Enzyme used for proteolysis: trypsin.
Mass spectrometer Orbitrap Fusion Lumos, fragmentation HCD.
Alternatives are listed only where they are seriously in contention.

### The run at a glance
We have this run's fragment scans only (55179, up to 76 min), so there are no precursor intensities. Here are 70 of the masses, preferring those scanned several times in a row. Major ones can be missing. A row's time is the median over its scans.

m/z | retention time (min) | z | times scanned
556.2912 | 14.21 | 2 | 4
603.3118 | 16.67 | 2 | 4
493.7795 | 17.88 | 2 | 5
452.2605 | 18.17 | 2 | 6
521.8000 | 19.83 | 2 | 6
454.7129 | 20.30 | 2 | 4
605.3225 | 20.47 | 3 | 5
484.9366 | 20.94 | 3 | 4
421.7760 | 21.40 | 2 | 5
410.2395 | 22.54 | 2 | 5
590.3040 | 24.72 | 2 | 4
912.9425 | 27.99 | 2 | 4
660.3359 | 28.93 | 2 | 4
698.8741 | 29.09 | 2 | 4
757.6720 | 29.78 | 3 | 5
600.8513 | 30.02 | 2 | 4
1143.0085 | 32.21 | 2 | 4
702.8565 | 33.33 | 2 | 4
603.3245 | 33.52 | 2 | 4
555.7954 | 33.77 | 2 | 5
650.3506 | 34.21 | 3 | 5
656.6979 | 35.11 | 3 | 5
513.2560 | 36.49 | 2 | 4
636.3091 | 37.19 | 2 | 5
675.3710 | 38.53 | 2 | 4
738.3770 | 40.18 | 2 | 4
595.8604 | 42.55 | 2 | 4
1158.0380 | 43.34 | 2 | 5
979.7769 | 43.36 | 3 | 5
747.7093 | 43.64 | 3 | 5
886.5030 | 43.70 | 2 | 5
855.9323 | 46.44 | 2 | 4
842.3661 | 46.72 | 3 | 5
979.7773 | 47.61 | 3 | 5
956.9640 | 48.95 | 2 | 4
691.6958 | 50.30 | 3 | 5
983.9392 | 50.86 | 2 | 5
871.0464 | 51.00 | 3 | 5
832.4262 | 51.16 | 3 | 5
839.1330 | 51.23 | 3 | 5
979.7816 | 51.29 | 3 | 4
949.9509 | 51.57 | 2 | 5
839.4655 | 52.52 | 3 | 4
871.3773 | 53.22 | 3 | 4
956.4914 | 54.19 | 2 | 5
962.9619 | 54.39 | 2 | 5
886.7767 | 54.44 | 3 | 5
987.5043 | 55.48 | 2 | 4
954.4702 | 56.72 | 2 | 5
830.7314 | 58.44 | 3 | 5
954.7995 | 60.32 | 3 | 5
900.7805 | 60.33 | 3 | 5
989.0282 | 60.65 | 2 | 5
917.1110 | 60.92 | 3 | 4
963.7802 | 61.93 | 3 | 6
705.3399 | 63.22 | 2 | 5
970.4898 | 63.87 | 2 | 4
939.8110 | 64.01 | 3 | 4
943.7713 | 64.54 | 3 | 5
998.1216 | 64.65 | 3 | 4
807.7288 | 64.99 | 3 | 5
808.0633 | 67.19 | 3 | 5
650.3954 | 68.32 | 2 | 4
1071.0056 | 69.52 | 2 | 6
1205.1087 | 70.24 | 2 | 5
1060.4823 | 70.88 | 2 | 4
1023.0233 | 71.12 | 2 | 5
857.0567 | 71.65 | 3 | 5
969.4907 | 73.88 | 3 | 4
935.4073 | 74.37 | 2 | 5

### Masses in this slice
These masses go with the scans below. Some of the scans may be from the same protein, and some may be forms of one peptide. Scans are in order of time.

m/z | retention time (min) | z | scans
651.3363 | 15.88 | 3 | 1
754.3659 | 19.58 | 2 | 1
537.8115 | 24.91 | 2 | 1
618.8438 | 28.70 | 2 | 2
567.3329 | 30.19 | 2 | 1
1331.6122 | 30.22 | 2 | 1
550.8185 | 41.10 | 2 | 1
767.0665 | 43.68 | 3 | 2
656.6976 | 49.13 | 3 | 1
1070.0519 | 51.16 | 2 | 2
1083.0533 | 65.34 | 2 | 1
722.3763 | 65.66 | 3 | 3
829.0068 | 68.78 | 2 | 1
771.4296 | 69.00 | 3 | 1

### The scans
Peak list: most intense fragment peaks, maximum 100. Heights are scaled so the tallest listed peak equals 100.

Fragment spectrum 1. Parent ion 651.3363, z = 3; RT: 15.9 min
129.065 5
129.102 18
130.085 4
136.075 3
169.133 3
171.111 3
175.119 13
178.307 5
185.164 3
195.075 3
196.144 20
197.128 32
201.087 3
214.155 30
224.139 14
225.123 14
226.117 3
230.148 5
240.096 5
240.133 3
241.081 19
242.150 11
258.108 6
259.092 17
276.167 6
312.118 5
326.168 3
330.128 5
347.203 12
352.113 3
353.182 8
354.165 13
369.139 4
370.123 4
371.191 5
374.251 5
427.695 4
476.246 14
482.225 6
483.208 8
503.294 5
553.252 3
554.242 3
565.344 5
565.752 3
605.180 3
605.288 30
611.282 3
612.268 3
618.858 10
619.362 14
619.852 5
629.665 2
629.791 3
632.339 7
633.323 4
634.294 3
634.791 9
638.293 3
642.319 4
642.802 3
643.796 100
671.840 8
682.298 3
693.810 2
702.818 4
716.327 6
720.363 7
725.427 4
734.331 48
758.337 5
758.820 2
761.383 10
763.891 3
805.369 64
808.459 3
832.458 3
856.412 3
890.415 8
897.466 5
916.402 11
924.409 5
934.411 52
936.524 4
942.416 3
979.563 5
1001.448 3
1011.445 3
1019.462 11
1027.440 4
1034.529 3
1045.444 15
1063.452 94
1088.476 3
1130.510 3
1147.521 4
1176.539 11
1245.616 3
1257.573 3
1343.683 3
Plausible peptides:
#1 IQPSSPPPNHPNNHLFR (0.90)
Ion assignments:
214.155,a2
224.139,b2-18
225.123,b2-17
175.119,y1
242.150,b2
671.840,y11^2
720.363,y12^2
897.466,y7
763.891,y13^2
1245.616,y10
1034.529,y8

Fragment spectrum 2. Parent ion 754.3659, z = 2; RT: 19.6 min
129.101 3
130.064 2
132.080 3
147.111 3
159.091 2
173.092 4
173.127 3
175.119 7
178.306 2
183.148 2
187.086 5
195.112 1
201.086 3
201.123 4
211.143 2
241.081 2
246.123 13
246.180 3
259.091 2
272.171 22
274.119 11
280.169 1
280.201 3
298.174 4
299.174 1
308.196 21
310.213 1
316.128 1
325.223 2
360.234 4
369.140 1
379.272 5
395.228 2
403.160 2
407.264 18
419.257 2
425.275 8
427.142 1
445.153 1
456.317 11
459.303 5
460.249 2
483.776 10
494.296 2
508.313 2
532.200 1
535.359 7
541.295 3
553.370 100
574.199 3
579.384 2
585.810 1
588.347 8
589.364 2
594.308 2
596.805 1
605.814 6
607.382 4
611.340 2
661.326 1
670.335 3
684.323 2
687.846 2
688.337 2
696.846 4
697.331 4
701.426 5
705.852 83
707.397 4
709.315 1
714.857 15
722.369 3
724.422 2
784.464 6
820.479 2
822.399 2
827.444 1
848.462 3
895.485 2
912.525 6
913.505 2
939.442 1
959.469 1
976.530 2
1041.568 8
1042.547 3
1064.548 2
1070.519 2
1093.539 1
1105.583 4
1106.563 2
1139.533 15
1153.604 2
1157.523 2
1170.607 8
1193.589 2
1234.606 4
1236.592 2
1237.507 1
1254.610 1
Plausible peptides:
#1 SWEEQM[Oxidation]IEVGRK (0.90)
Ion assignments:
246.123,a2
274.119,b2
1170.607,y10-64
588.347,y5
1041.568,y9-64
912.525,y8-64
784.464,y7-64
459.303,y4
701.426,y6
1234.606,y10
360.234,y3
1105.583,y9
848.462,y7
147.111,y1
129.101,y1-18
403.160,b3
976.530,y8
159.091,imm W
532.200,b4

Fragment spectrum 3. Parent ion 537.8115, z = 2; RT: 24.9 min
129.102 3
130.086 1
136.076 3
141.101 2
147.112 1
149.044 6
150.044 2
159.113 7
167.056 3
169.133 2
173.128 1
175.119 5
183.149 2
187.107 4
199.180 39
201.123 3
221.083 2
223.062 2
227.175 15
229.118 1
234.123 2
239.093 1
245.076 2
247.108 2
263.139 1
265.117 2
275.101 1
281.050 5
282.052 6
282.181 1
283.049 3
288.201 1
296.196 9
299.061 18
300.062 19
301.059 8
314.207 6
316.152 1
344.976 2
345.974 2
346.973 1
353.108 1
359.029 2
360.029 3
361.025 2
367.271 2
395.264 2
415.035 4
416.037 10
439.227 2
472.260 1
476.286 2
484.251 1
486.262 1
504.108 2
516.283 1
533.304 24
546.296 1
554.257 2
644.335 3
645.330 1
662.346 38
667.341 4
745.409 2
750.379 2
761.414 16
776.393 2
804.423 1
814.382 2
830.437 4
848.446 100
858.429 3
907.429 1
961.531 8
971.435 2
Plausible peptides:
#1 LLSVEGSTLR (0.99)
Ion assignments:
848.446,y8
199.180,a2
662.346,y6
533.304,y5
761.414,y7
227.175,b2
296.196,b3-18
961.531,y9
159.113,internal-SV-28
314.207,b3
175.119,y1
830.437,y8-18
187.107,internal-SV
201.123,internal-LS
644.335,y6-18
476.286,y4
395.264,b4-18
288.201,y2
316.152,internal-SVE
173.128,internal-LS-28
229.118,internal-VE
472.260,y9-18^2

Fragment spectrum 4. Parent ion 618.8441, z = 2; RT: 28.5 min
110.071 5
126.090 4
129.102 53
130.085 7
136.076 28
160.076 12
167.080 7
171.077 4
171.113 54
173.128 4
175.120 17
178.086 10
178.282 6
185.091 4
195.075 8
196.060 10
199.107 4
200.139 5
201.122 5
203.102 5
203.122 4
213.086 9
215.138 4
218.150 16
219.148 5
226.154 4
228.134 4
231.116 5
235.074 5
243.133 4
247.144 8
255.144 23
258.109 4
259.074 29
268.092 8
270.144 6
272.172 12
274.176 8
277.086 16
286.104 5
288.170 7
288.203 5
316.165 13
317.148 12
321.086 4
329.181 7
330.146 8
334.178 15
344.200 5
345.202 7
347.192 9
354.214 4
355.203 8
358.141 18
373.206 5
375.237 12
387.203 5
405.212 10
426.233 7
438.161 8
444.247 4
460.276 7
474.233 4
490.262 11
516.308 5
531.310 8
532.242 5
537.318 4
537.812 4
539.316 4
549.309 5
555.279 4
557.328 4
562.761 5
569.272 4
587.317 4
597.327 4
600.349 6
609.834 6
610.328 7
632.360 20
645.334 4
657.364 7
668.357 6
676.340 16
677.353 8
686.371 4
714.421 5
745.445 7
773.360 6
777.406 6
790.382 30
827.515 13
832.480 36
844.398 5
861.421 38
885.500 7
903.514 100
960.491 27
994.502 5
Plausible peptides:
#1 [Acetyl]-YKASITALEAK (0.85)
Ion assignments:
903.514,y9
129.102,y1-18
832.480,y8
136.076,imm Y
632.360,y6
218.150,y2
334.178,b2
316.165,b2-18
317.148,b2-17
178.086,a1
405.212,b3
347.192,y3
531.310,y5
745.445,y7
460.276,y4
130.085,y1-17
610.328,precursor-17^2
329.181,y3-18
885.500,y9-18
777.406,b7
609.834,precursor-18^2
201.122,y2-17
516.308,y10^2
387.203,b3-18
200.139,y2-18
373.206,internal-ASIT
587.317,b5-18
474.233,b4-18

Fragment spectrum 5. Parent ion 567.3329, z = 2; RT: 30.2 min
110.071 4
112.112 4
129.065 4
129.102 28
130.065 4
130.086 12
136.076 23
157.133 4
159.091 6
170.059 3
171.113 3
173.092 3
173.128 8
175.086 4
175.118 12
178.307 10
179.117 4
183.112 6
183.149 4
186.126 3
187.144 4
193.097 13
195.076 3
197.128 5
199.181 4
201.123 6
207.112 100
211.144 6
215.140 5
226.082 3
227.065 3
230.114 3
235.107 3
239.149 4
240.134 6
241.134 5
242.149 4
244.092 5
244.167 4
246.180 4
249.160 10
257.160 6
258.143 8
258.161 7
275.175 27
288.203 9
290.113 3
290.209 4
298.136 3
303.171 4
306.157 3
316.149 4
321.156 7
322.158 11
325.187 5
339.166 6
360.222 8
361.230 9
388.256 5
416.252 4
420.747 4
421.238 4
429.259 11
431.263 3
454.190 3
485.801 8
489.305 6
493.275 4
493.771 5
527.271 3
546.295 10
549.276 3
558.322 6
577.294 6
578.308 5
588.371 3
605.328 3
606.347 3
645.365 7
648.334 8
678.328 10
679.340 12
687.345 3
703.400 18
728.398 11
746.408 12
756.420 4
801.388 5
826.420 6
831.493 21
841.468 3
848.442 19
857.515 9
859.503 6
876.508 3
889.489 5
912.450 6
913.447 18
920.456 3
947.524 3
Plausible peptides:
#1 [Delta:H(2)C(2)]-YLKDVTLQK (0.60)
Ion assignments:
129.102,y1-18
275.175,y2
136.076,imm Y
831.493,y7
703.400,y6
130.086,y1-17
746.408,b6
728.398,b6-18
546.295,b4
258.143,y2-17
645.365,b5
558.322,precursor-18^2
859.503,b7
257.160,y2-18
489.305,y4
388.256,y3
303.171,b2
421.238,b7-18^2
316.149,internal-DVT
416.252,y7^2
841.468,b7-18
431.263,b3
588.371,y5

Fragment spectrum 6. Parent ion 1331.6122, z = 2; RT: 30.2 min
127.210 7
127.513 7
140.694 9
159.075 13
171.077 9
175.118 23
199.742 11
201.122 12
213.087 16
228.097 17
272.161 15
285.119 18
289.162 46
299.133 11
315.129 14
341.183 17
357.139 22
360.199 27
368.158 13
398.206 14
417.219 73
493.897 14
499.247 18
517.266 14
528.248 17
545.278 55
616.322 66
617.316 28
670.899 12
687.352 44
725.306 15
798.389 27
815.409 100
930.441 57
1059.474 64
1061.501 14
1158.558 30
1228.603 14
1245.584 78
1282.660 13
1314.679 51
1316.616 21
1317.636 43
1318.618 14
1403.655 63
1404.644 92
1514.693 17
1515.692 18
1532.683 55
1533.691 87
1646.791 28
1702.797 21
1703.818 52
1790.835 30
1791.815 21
Plausible peptides:
#1 SALSSASGPDSGIESASVEDQAAQGAGGR (0.99)
Ion assignments:
815.409,y9
1533.691,y16 13C
1245.584,y13
417.219,y5
616.322,y7
1059.474,y11
1403.655,y15
930.441,y10
1532.683,y16
545.278,y6
289.162,y3
687.352,y8
1158.558,y12
798.389,y9-17
360.199,y4
175.118,y1
357.139,internal-SGPD
1316.616,y14
1702.797,y18
499.247,b6-18
1515.692,y16-17
1514.693,y16-18
341.183,b4-18
528.248,y6-17
213.087,internal-PD
272.161,b3
517.266,b6
315.129,internal-DQA
159.075,b2
201.122,internal-LS

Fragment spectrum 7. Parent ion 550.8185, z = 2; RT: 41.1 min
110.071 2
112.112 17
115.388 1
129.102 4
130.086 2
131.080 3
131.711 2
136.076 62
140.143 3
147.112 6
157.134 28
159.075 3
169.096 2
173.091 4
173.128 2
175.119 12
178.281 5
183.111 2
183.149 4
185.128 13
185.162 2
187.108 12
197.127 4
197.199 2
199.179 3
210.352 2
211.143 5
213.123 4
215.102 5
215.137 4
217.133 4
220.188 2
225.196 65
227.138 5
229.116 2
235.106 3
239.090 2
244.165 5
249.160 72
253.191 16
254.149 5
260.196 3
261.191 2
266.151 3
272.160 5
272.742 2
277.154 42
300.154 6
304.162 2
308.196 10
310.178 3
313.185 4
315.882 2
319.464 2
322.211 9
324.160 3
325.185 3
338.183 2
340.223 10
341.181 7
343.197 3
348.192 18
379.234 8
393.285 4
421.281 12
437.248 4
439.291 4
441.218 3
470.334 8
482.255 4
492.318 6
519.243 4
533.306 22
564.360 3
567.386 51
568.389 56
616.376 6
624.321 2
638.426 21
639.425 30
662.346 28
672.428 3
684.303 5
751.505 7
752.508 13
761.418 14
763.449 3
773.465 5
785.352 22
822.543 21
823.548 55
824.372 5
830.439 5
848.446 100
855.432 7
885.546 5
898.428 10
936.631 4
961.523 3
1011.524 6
Relative to scan 3, the neutral mass is about 26.01 Da heavier. Recurring here: that scan's y1, y5, y6, y7, y8 and y9. Moved by the same mass: that scan's b2 to 253.191, b3 to 340.223.
Plausible peptides:
#1 [Delta:H(2)C(2)]-LLSVEGSTLR (0.85)
Ion assignments:
848.446,y8
225.196,a2
662.346,y6
533.306,y5
112.112,a1
253.191,b2
761.418,y7
421.281,b4-18
175.119,y1
340.223,b3
322.211,b3-18
830.439,y8-18
439.291,b4
961.523,y9

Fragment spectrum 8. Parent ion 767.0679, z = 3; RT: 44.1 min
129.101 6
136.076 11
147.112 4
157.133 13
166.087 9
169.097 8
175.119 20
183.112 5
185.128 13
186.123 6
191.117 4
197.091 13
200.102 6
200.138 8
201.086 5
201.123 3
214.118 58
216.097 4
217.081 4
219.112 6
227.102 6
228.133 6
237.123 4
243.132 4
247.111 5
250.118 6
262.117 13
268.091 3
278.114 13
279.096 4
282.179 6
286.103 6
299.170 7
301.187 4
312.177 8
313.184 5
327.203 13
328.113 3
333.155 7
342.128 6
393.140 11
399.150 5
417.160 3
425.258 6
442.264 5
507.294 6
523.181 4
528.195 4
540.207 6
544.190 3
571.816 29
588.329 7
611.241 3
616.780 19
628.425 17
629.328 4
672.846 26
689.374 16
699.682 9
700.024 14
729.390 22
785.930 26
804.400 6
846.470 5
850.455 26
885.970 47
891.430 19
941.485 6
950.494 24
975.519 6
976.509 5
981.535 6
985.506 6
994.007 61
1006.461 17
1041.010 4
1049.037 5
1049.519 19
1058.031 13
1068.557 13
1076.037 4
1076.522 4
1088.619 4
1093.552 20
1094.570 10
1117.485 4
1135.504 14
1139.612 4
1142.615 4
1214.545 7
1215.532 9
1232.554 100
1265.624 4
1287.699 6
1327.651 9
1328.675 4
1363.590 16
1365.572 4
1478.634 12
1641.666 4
Plausible peptides:
#1 IAQSEAELISDEAQADLALRR (0.99)
Ion assignments:
994.007,y18^2
885.970,y16^2
571.816,y10^2
785.930,y14^2
850.455,y15^2
672.846,y12^2
950.494,y17^2
729.390,y13^2
1093.552,y20^2
175.119,y1
1049.519,y19-17^2
628.425,y5
1058.031,y19^2
185.128,b2
157.133,a2
1327.651,y12-17
985.506,y18-17^2
507.294,y9^2
941.485,y17-18^2
313.184,b3
1049.037,y19-18^2
629.328,y11^2
1142.615,y10
417.160,internal-SEAE

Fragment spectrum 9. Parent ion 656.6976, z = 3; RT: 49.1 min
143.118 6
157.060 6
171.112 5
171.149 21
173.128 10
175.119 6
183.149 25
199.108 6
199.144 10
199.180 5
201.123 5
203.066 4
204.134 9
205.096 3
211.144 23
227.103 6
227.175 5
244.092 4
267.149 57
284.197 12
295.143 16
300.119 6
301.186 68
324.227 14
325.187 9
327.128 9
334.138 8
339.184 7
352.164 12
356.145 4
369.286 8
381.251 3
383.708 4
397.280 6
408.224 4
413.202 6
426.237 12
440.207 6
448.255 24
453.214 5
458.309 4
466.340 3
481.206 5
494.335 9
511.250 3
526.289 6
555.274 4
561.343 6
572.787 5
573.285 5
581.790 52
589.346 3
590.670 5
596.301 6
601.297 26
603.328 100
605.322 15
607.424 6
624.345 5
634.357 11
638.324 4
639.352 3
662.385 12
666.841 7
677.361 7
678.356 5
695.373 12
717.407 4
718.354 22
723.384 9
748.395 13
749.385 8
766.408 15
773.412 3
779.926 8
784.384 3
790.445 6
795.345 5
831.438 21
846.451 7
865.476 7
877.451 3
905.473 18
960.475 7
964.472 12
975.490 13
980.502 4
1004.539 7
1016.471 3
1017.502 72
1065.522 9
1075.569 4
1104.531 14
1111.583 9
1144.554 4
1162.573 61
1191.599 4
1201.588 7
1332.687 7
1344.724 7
Plausible peptides:
#1 VVPINTPTAAVDQTLFPGK (0.99)
Ion assignments:
301.186,y3
448.255,y4
171.149,a2
905.473,y8
662.385,y6
199.144,b2
204.134,y2
723.384,y14^2
1344.724,y13
1004.539,y9
790.445,y7
561.343,y5
1075.569,y10
773.412,y7-17
Likely co-fragmented peptide: FFGEIDPSLMR (2+, m/z 656.33): y1 175.119, b2 295.143, b3 352.164, b4 481.206, y5 603.328, y6 718.354, y7 831.438, y8 960.475, y9 1017.502

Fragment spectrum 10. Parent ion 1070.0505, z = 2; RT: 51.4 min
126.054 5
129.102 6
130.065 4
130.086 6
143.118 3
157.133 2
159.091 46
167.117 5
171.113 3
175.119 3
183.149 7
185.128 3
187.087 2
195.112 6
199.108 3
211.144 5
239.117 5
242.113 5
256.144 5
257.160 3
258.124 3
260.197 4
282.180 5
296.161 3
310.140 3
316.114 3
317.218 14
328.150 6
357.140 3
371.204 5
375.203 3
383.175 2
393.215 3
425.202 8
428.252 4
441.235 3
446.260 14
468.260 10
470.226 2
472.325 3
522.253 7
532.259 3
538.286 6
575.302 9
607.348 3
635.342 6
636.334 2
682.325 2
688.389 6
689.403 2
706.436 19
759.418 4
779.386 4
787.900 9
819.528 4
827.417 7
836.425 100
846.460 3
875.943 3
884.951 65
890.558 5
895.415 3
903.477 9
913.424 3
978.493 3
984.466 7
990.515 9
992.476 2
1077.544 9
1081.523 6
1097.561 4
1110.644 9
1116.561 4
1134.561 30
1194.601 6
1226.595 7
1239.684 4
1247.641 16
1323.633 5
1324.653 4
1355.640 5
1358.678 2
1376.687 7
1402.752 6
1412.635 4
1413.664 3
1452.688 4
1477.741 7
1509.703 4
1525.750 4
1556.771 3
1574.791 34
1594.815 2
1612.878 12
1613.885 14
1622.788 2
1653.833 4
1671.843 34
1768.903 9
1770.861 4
Plausible peptides:
#1 IAWPPPTELGSSGSALEEGIK (0.99)
Ion assignments:
836.425,y17^2
884.951,y18^2
159.091,imm W
1574.791,y16
1671.843,y17
1134.561,y12
1247.641,y13
317.218,y3
446.260,y4
468.260,b4
1768.903,y18
1077.544,y11
787.900,y16^2
903.477,y9
990.515,y10
575.302,y5
425.202,internal-PPTE
827.417,y17-18^2
522.253,internal-PPPTE
1477.741,y15
1376.687,y14
328.150,internal-PTE
538.286,internal-PPTEL
195.112,internal-PP
688.389,y6
635.342,internal-PPPTEL
129.102,y1-18
130.086,y1-17
371.204,b3
167.117,b2-18
428.252,y4-18
779.386,y16-17^2
759.418,y7
260.197,y2
1116.561,y12-18
1653.833,y17-18
296.161,internal-PPT
846.460,y8
310.140,internal-PTE-18
185.128,b2
875.943,y18-18^2
1556.771,y16-18
199.108,internal-PT
393.215,internal-PPPT
143.118,internal-LG-28
258.124,internal-AW
171.113,internal-LG
316.114,internal-EEG
441.235,internal-PTEL
157.133,a2
1358.678,y14-18

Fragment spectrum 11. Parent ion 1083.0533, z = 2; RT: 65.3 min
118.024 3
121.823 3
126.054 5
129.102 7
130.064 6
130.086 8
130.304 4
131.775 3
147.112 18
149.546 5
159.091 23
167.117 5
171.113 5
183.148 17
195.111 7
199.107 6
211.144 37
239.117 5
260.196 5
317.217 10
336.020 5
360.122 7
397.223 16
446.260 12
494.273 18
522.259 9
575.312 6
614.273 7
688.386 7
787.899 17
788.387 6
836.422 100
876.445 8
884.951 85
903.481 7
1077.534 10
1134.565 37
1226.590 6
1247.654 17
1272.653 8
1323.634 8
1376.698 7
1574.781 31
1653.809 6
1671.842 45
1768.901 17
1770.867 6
Relative to scan 10, the neutral mass is about 26.01 Da heavier. Shared peaks include that scan's y13, y14, y16, y16^2, y17, y17^2, y18 and y18^2. Shifted by that mass: that scan's b4 to 494.273.
Plausible peptides:
#1 [Delta:H(2)C(2)]-IAWPPPTELGSSGSALEEGIK (0.80)
Ion assignments:
836.422,y17^2
884.951,y18^2
1671.842,y17
211.144,b2
1134.565,y12
1574.781,y16
159.091,imm W
494.273,b4
147.112,y1
183.148,a2
787.899,y16^2
1768.901,y18
1247.654,y13
397.223,b3
446.260,y4
317.217,y3
1077.534,y11
522.259,internal-PPPTE
876.445,y18-17^2
130.086,y1-17
1376.698,y14
688.386,b6
129.102,y1-18
195.111,internal-PP
903.481,y9
1653.809,y17-18
575.312,y5
199.107,internal-PT
260.196,y2
171.113,internal-LG
167.117,internal-PP-28

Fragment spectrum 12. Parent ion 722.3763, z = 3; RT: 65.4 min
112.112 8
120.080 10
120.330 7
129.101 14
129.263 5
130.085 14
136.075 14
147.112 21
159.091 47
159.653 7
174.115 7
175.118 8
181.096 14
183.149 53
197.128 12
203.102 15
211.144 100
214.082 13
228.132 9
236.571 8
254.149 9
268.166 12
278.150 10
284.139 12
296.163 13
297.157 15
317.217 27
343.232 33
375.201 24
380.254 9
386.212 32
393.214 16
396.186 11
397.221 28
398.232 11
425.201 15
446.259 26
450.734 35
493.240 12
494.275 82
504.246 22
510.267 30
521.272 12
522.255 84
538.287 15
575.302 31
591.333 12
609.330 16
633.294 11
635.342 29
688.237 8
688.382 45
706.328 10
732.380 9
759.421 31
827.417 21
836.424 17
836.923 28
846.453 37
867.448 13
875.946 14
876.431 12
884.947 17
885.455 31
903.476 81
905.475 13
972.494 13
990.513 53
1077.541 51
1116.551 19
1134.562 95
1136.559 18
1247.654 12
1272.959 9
Relative to scan 10, this peptide measures about 26.02 Da heavier. Recurring here: that scan's y8, y9, y10, y11, y12, y13, y17^2 and y18^2. Moved by the same mass: that scan's b2 to 211.144, b3 to 397.221, b4 to 494.275.
Plausible peptides:
#1 [Delta:H(2)C(2)]-IAWPPPTELGSSGSALEEGIK (0.85)
Ion assignments:
211.144,b2
1134.562,y12
522.255,internal-PPPTE
494.275,b4
903.476,y9
183.149,a2
990.513,y10
1077.541,y11
159.091,imm W
688.382,b6
846.453,y8
759.421,y7
575.302,y5
885.455,y9-18
635.342,internal-PPPTEL
397.221,b3
836.923,y17^2 13C
317.217,y3
446.259,y4
827.417,y17-18^2
147.112,y1
1116.551,y12-18
884.947,y18^2
836.424,y17^2
393.214,internal-PPPT
425.201,internal-PPTE
538.287,internal-PPTEL
875.946,y18-18^2
130.085,y1-17
129.101,y1-18
972.494,y10-18
876.431,y18-17^2
284.139,internal-WP
1247.654,y13
591.333,b5
112.112,a1

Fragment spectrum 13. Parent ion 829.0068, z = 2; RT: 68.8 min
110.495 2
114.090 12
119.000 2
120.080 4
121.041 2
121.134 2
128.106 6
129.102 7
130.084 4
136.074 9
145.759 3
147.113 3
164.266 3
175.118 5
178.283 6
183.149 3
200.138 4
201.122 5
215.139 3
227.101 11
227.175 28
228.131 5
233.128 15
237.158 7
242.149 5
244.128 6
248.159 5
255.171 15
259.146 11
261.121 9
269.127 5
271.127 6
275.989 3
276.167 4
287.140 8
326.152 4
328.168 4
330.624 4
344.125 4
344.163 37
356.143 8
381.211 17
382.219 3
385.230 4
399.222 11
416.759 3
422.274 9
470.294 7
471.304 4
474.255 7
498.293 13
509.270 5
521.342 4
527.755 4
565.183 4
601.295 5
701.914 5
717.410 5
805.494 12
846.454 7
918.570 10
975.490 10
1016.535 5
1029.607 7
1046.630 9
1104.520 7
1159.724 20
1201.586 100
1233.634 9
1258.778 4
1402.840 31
Plausible peptides:
#1 [Acetyl]-VISGVLQLGNIVFKK (0.85)
Ion assignments:
1402.840,y13
227.175,a2
1159.724,y10
381.211,b4-18
255.171,b2
498.293,b5
114.090,a1
805.494,y7
399.222,b4
918.570,y8
1046.630,y9
422.274,y3
129.102,y1-18
237.158,b2-18
470.294,a5
1029.607,y9-17
244.128,internal-SGV
701.914,y13^2
1258.778,y11
521.342,y4
120.080,imm F
130.084,y1-17
147.113,y1

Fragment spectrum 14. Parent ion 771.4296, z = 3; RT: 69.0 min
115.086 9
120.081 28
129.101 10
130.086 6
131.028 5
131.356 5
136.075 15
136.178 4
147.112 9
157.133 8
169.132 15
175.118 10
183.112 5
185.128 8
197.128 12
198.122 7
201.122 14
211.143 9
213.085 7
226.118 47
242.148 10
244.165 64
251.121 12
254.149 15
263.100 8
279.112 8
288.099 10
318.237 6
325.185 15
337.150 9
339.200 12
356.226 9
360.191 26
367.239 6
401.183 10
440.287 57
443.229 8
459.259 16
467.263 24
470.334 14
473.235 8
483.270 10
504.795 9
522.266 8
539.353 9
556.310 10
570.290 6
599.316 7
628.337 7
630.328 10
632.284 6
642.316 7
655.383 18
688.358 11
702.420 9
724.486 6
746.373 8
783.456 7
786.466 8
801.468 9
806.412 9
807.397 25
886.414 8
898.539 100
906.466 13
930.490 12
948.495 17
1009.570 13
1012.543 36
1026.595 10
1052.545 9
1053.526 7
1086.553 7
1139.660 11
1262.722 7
Plausible peptides:
#1 LASLFSSLEPQIQPVYVPVPK (0.90)
Ion assignments:
898.539,y8
244.165,y2
440.287,y4
226.118,internal-PQ
1012.543,y18-17^2
120.081,imm F
360.191,internal-PVY
467.263,internal-PQIQ
655.383,internal-PVYVPV
948.495,b9
459.259,internal-PVYV
254.149,b3-18
325.185,internal-QPV
136.075,imm Y
169.132,internal-PV-28
201.122,internal-SL
1009.570,y9-17
197.128,internal-PV
930.490,b9-18
339.200,internal-PQI
688.358,b7-18
1139.660,y10
556.310,internal-PVYVP
242.148,internal-QI
1026.595,y9
129.101,y1-18
147.112,y1
539.353,y5
702.420,y6
157.133,a2
185.128,b2
198.122,internal-PQ-28
367.239,b4-18
130.086,y1-17
183.112,internal-SL-18

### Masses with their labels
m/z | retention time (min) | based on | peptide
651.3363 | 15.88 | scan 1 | IQPSSPPPNHPNNHLFR
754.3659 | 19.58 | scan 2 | SWEEQM[Oxidation]IEVGRK
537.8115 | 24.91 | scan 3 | LLSVEGSTLR
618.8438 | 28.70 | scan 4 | [Acetyl]-YKASITALEAK
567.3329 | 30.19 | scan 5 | [Delta:H(2)C(2)]-YLKDVTLQK (uncertain)
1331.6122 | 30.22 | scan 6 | SALSSASGPDSGIESASVEDQAAQGAGGR
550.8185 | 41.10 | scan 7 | [Delta:H(2)C(2)]-LLSVEGSTLR
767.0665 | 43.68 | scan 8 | IAQSEAELISDEAQADLALRR
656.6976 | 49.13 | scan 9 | VVPINTPTAAVDQTLFPGK
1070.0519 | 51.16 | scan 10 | IAWPPPTELGSSGSALEEGIK
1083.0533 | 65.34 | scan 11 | [Delta:H(2)C(2)]-IAWPPPTELGSSGSALEEGIK (uncertain)
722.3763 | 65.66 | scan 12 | [Delta:H(2)C(2)]-IAWPPPTELGSSGSALEEGIK
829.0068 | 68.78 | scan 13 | [Acetyl]-VISGVLQLGNIVFKK
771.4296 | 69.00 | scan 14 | LASLFSSLEPQIQPVYVPVPK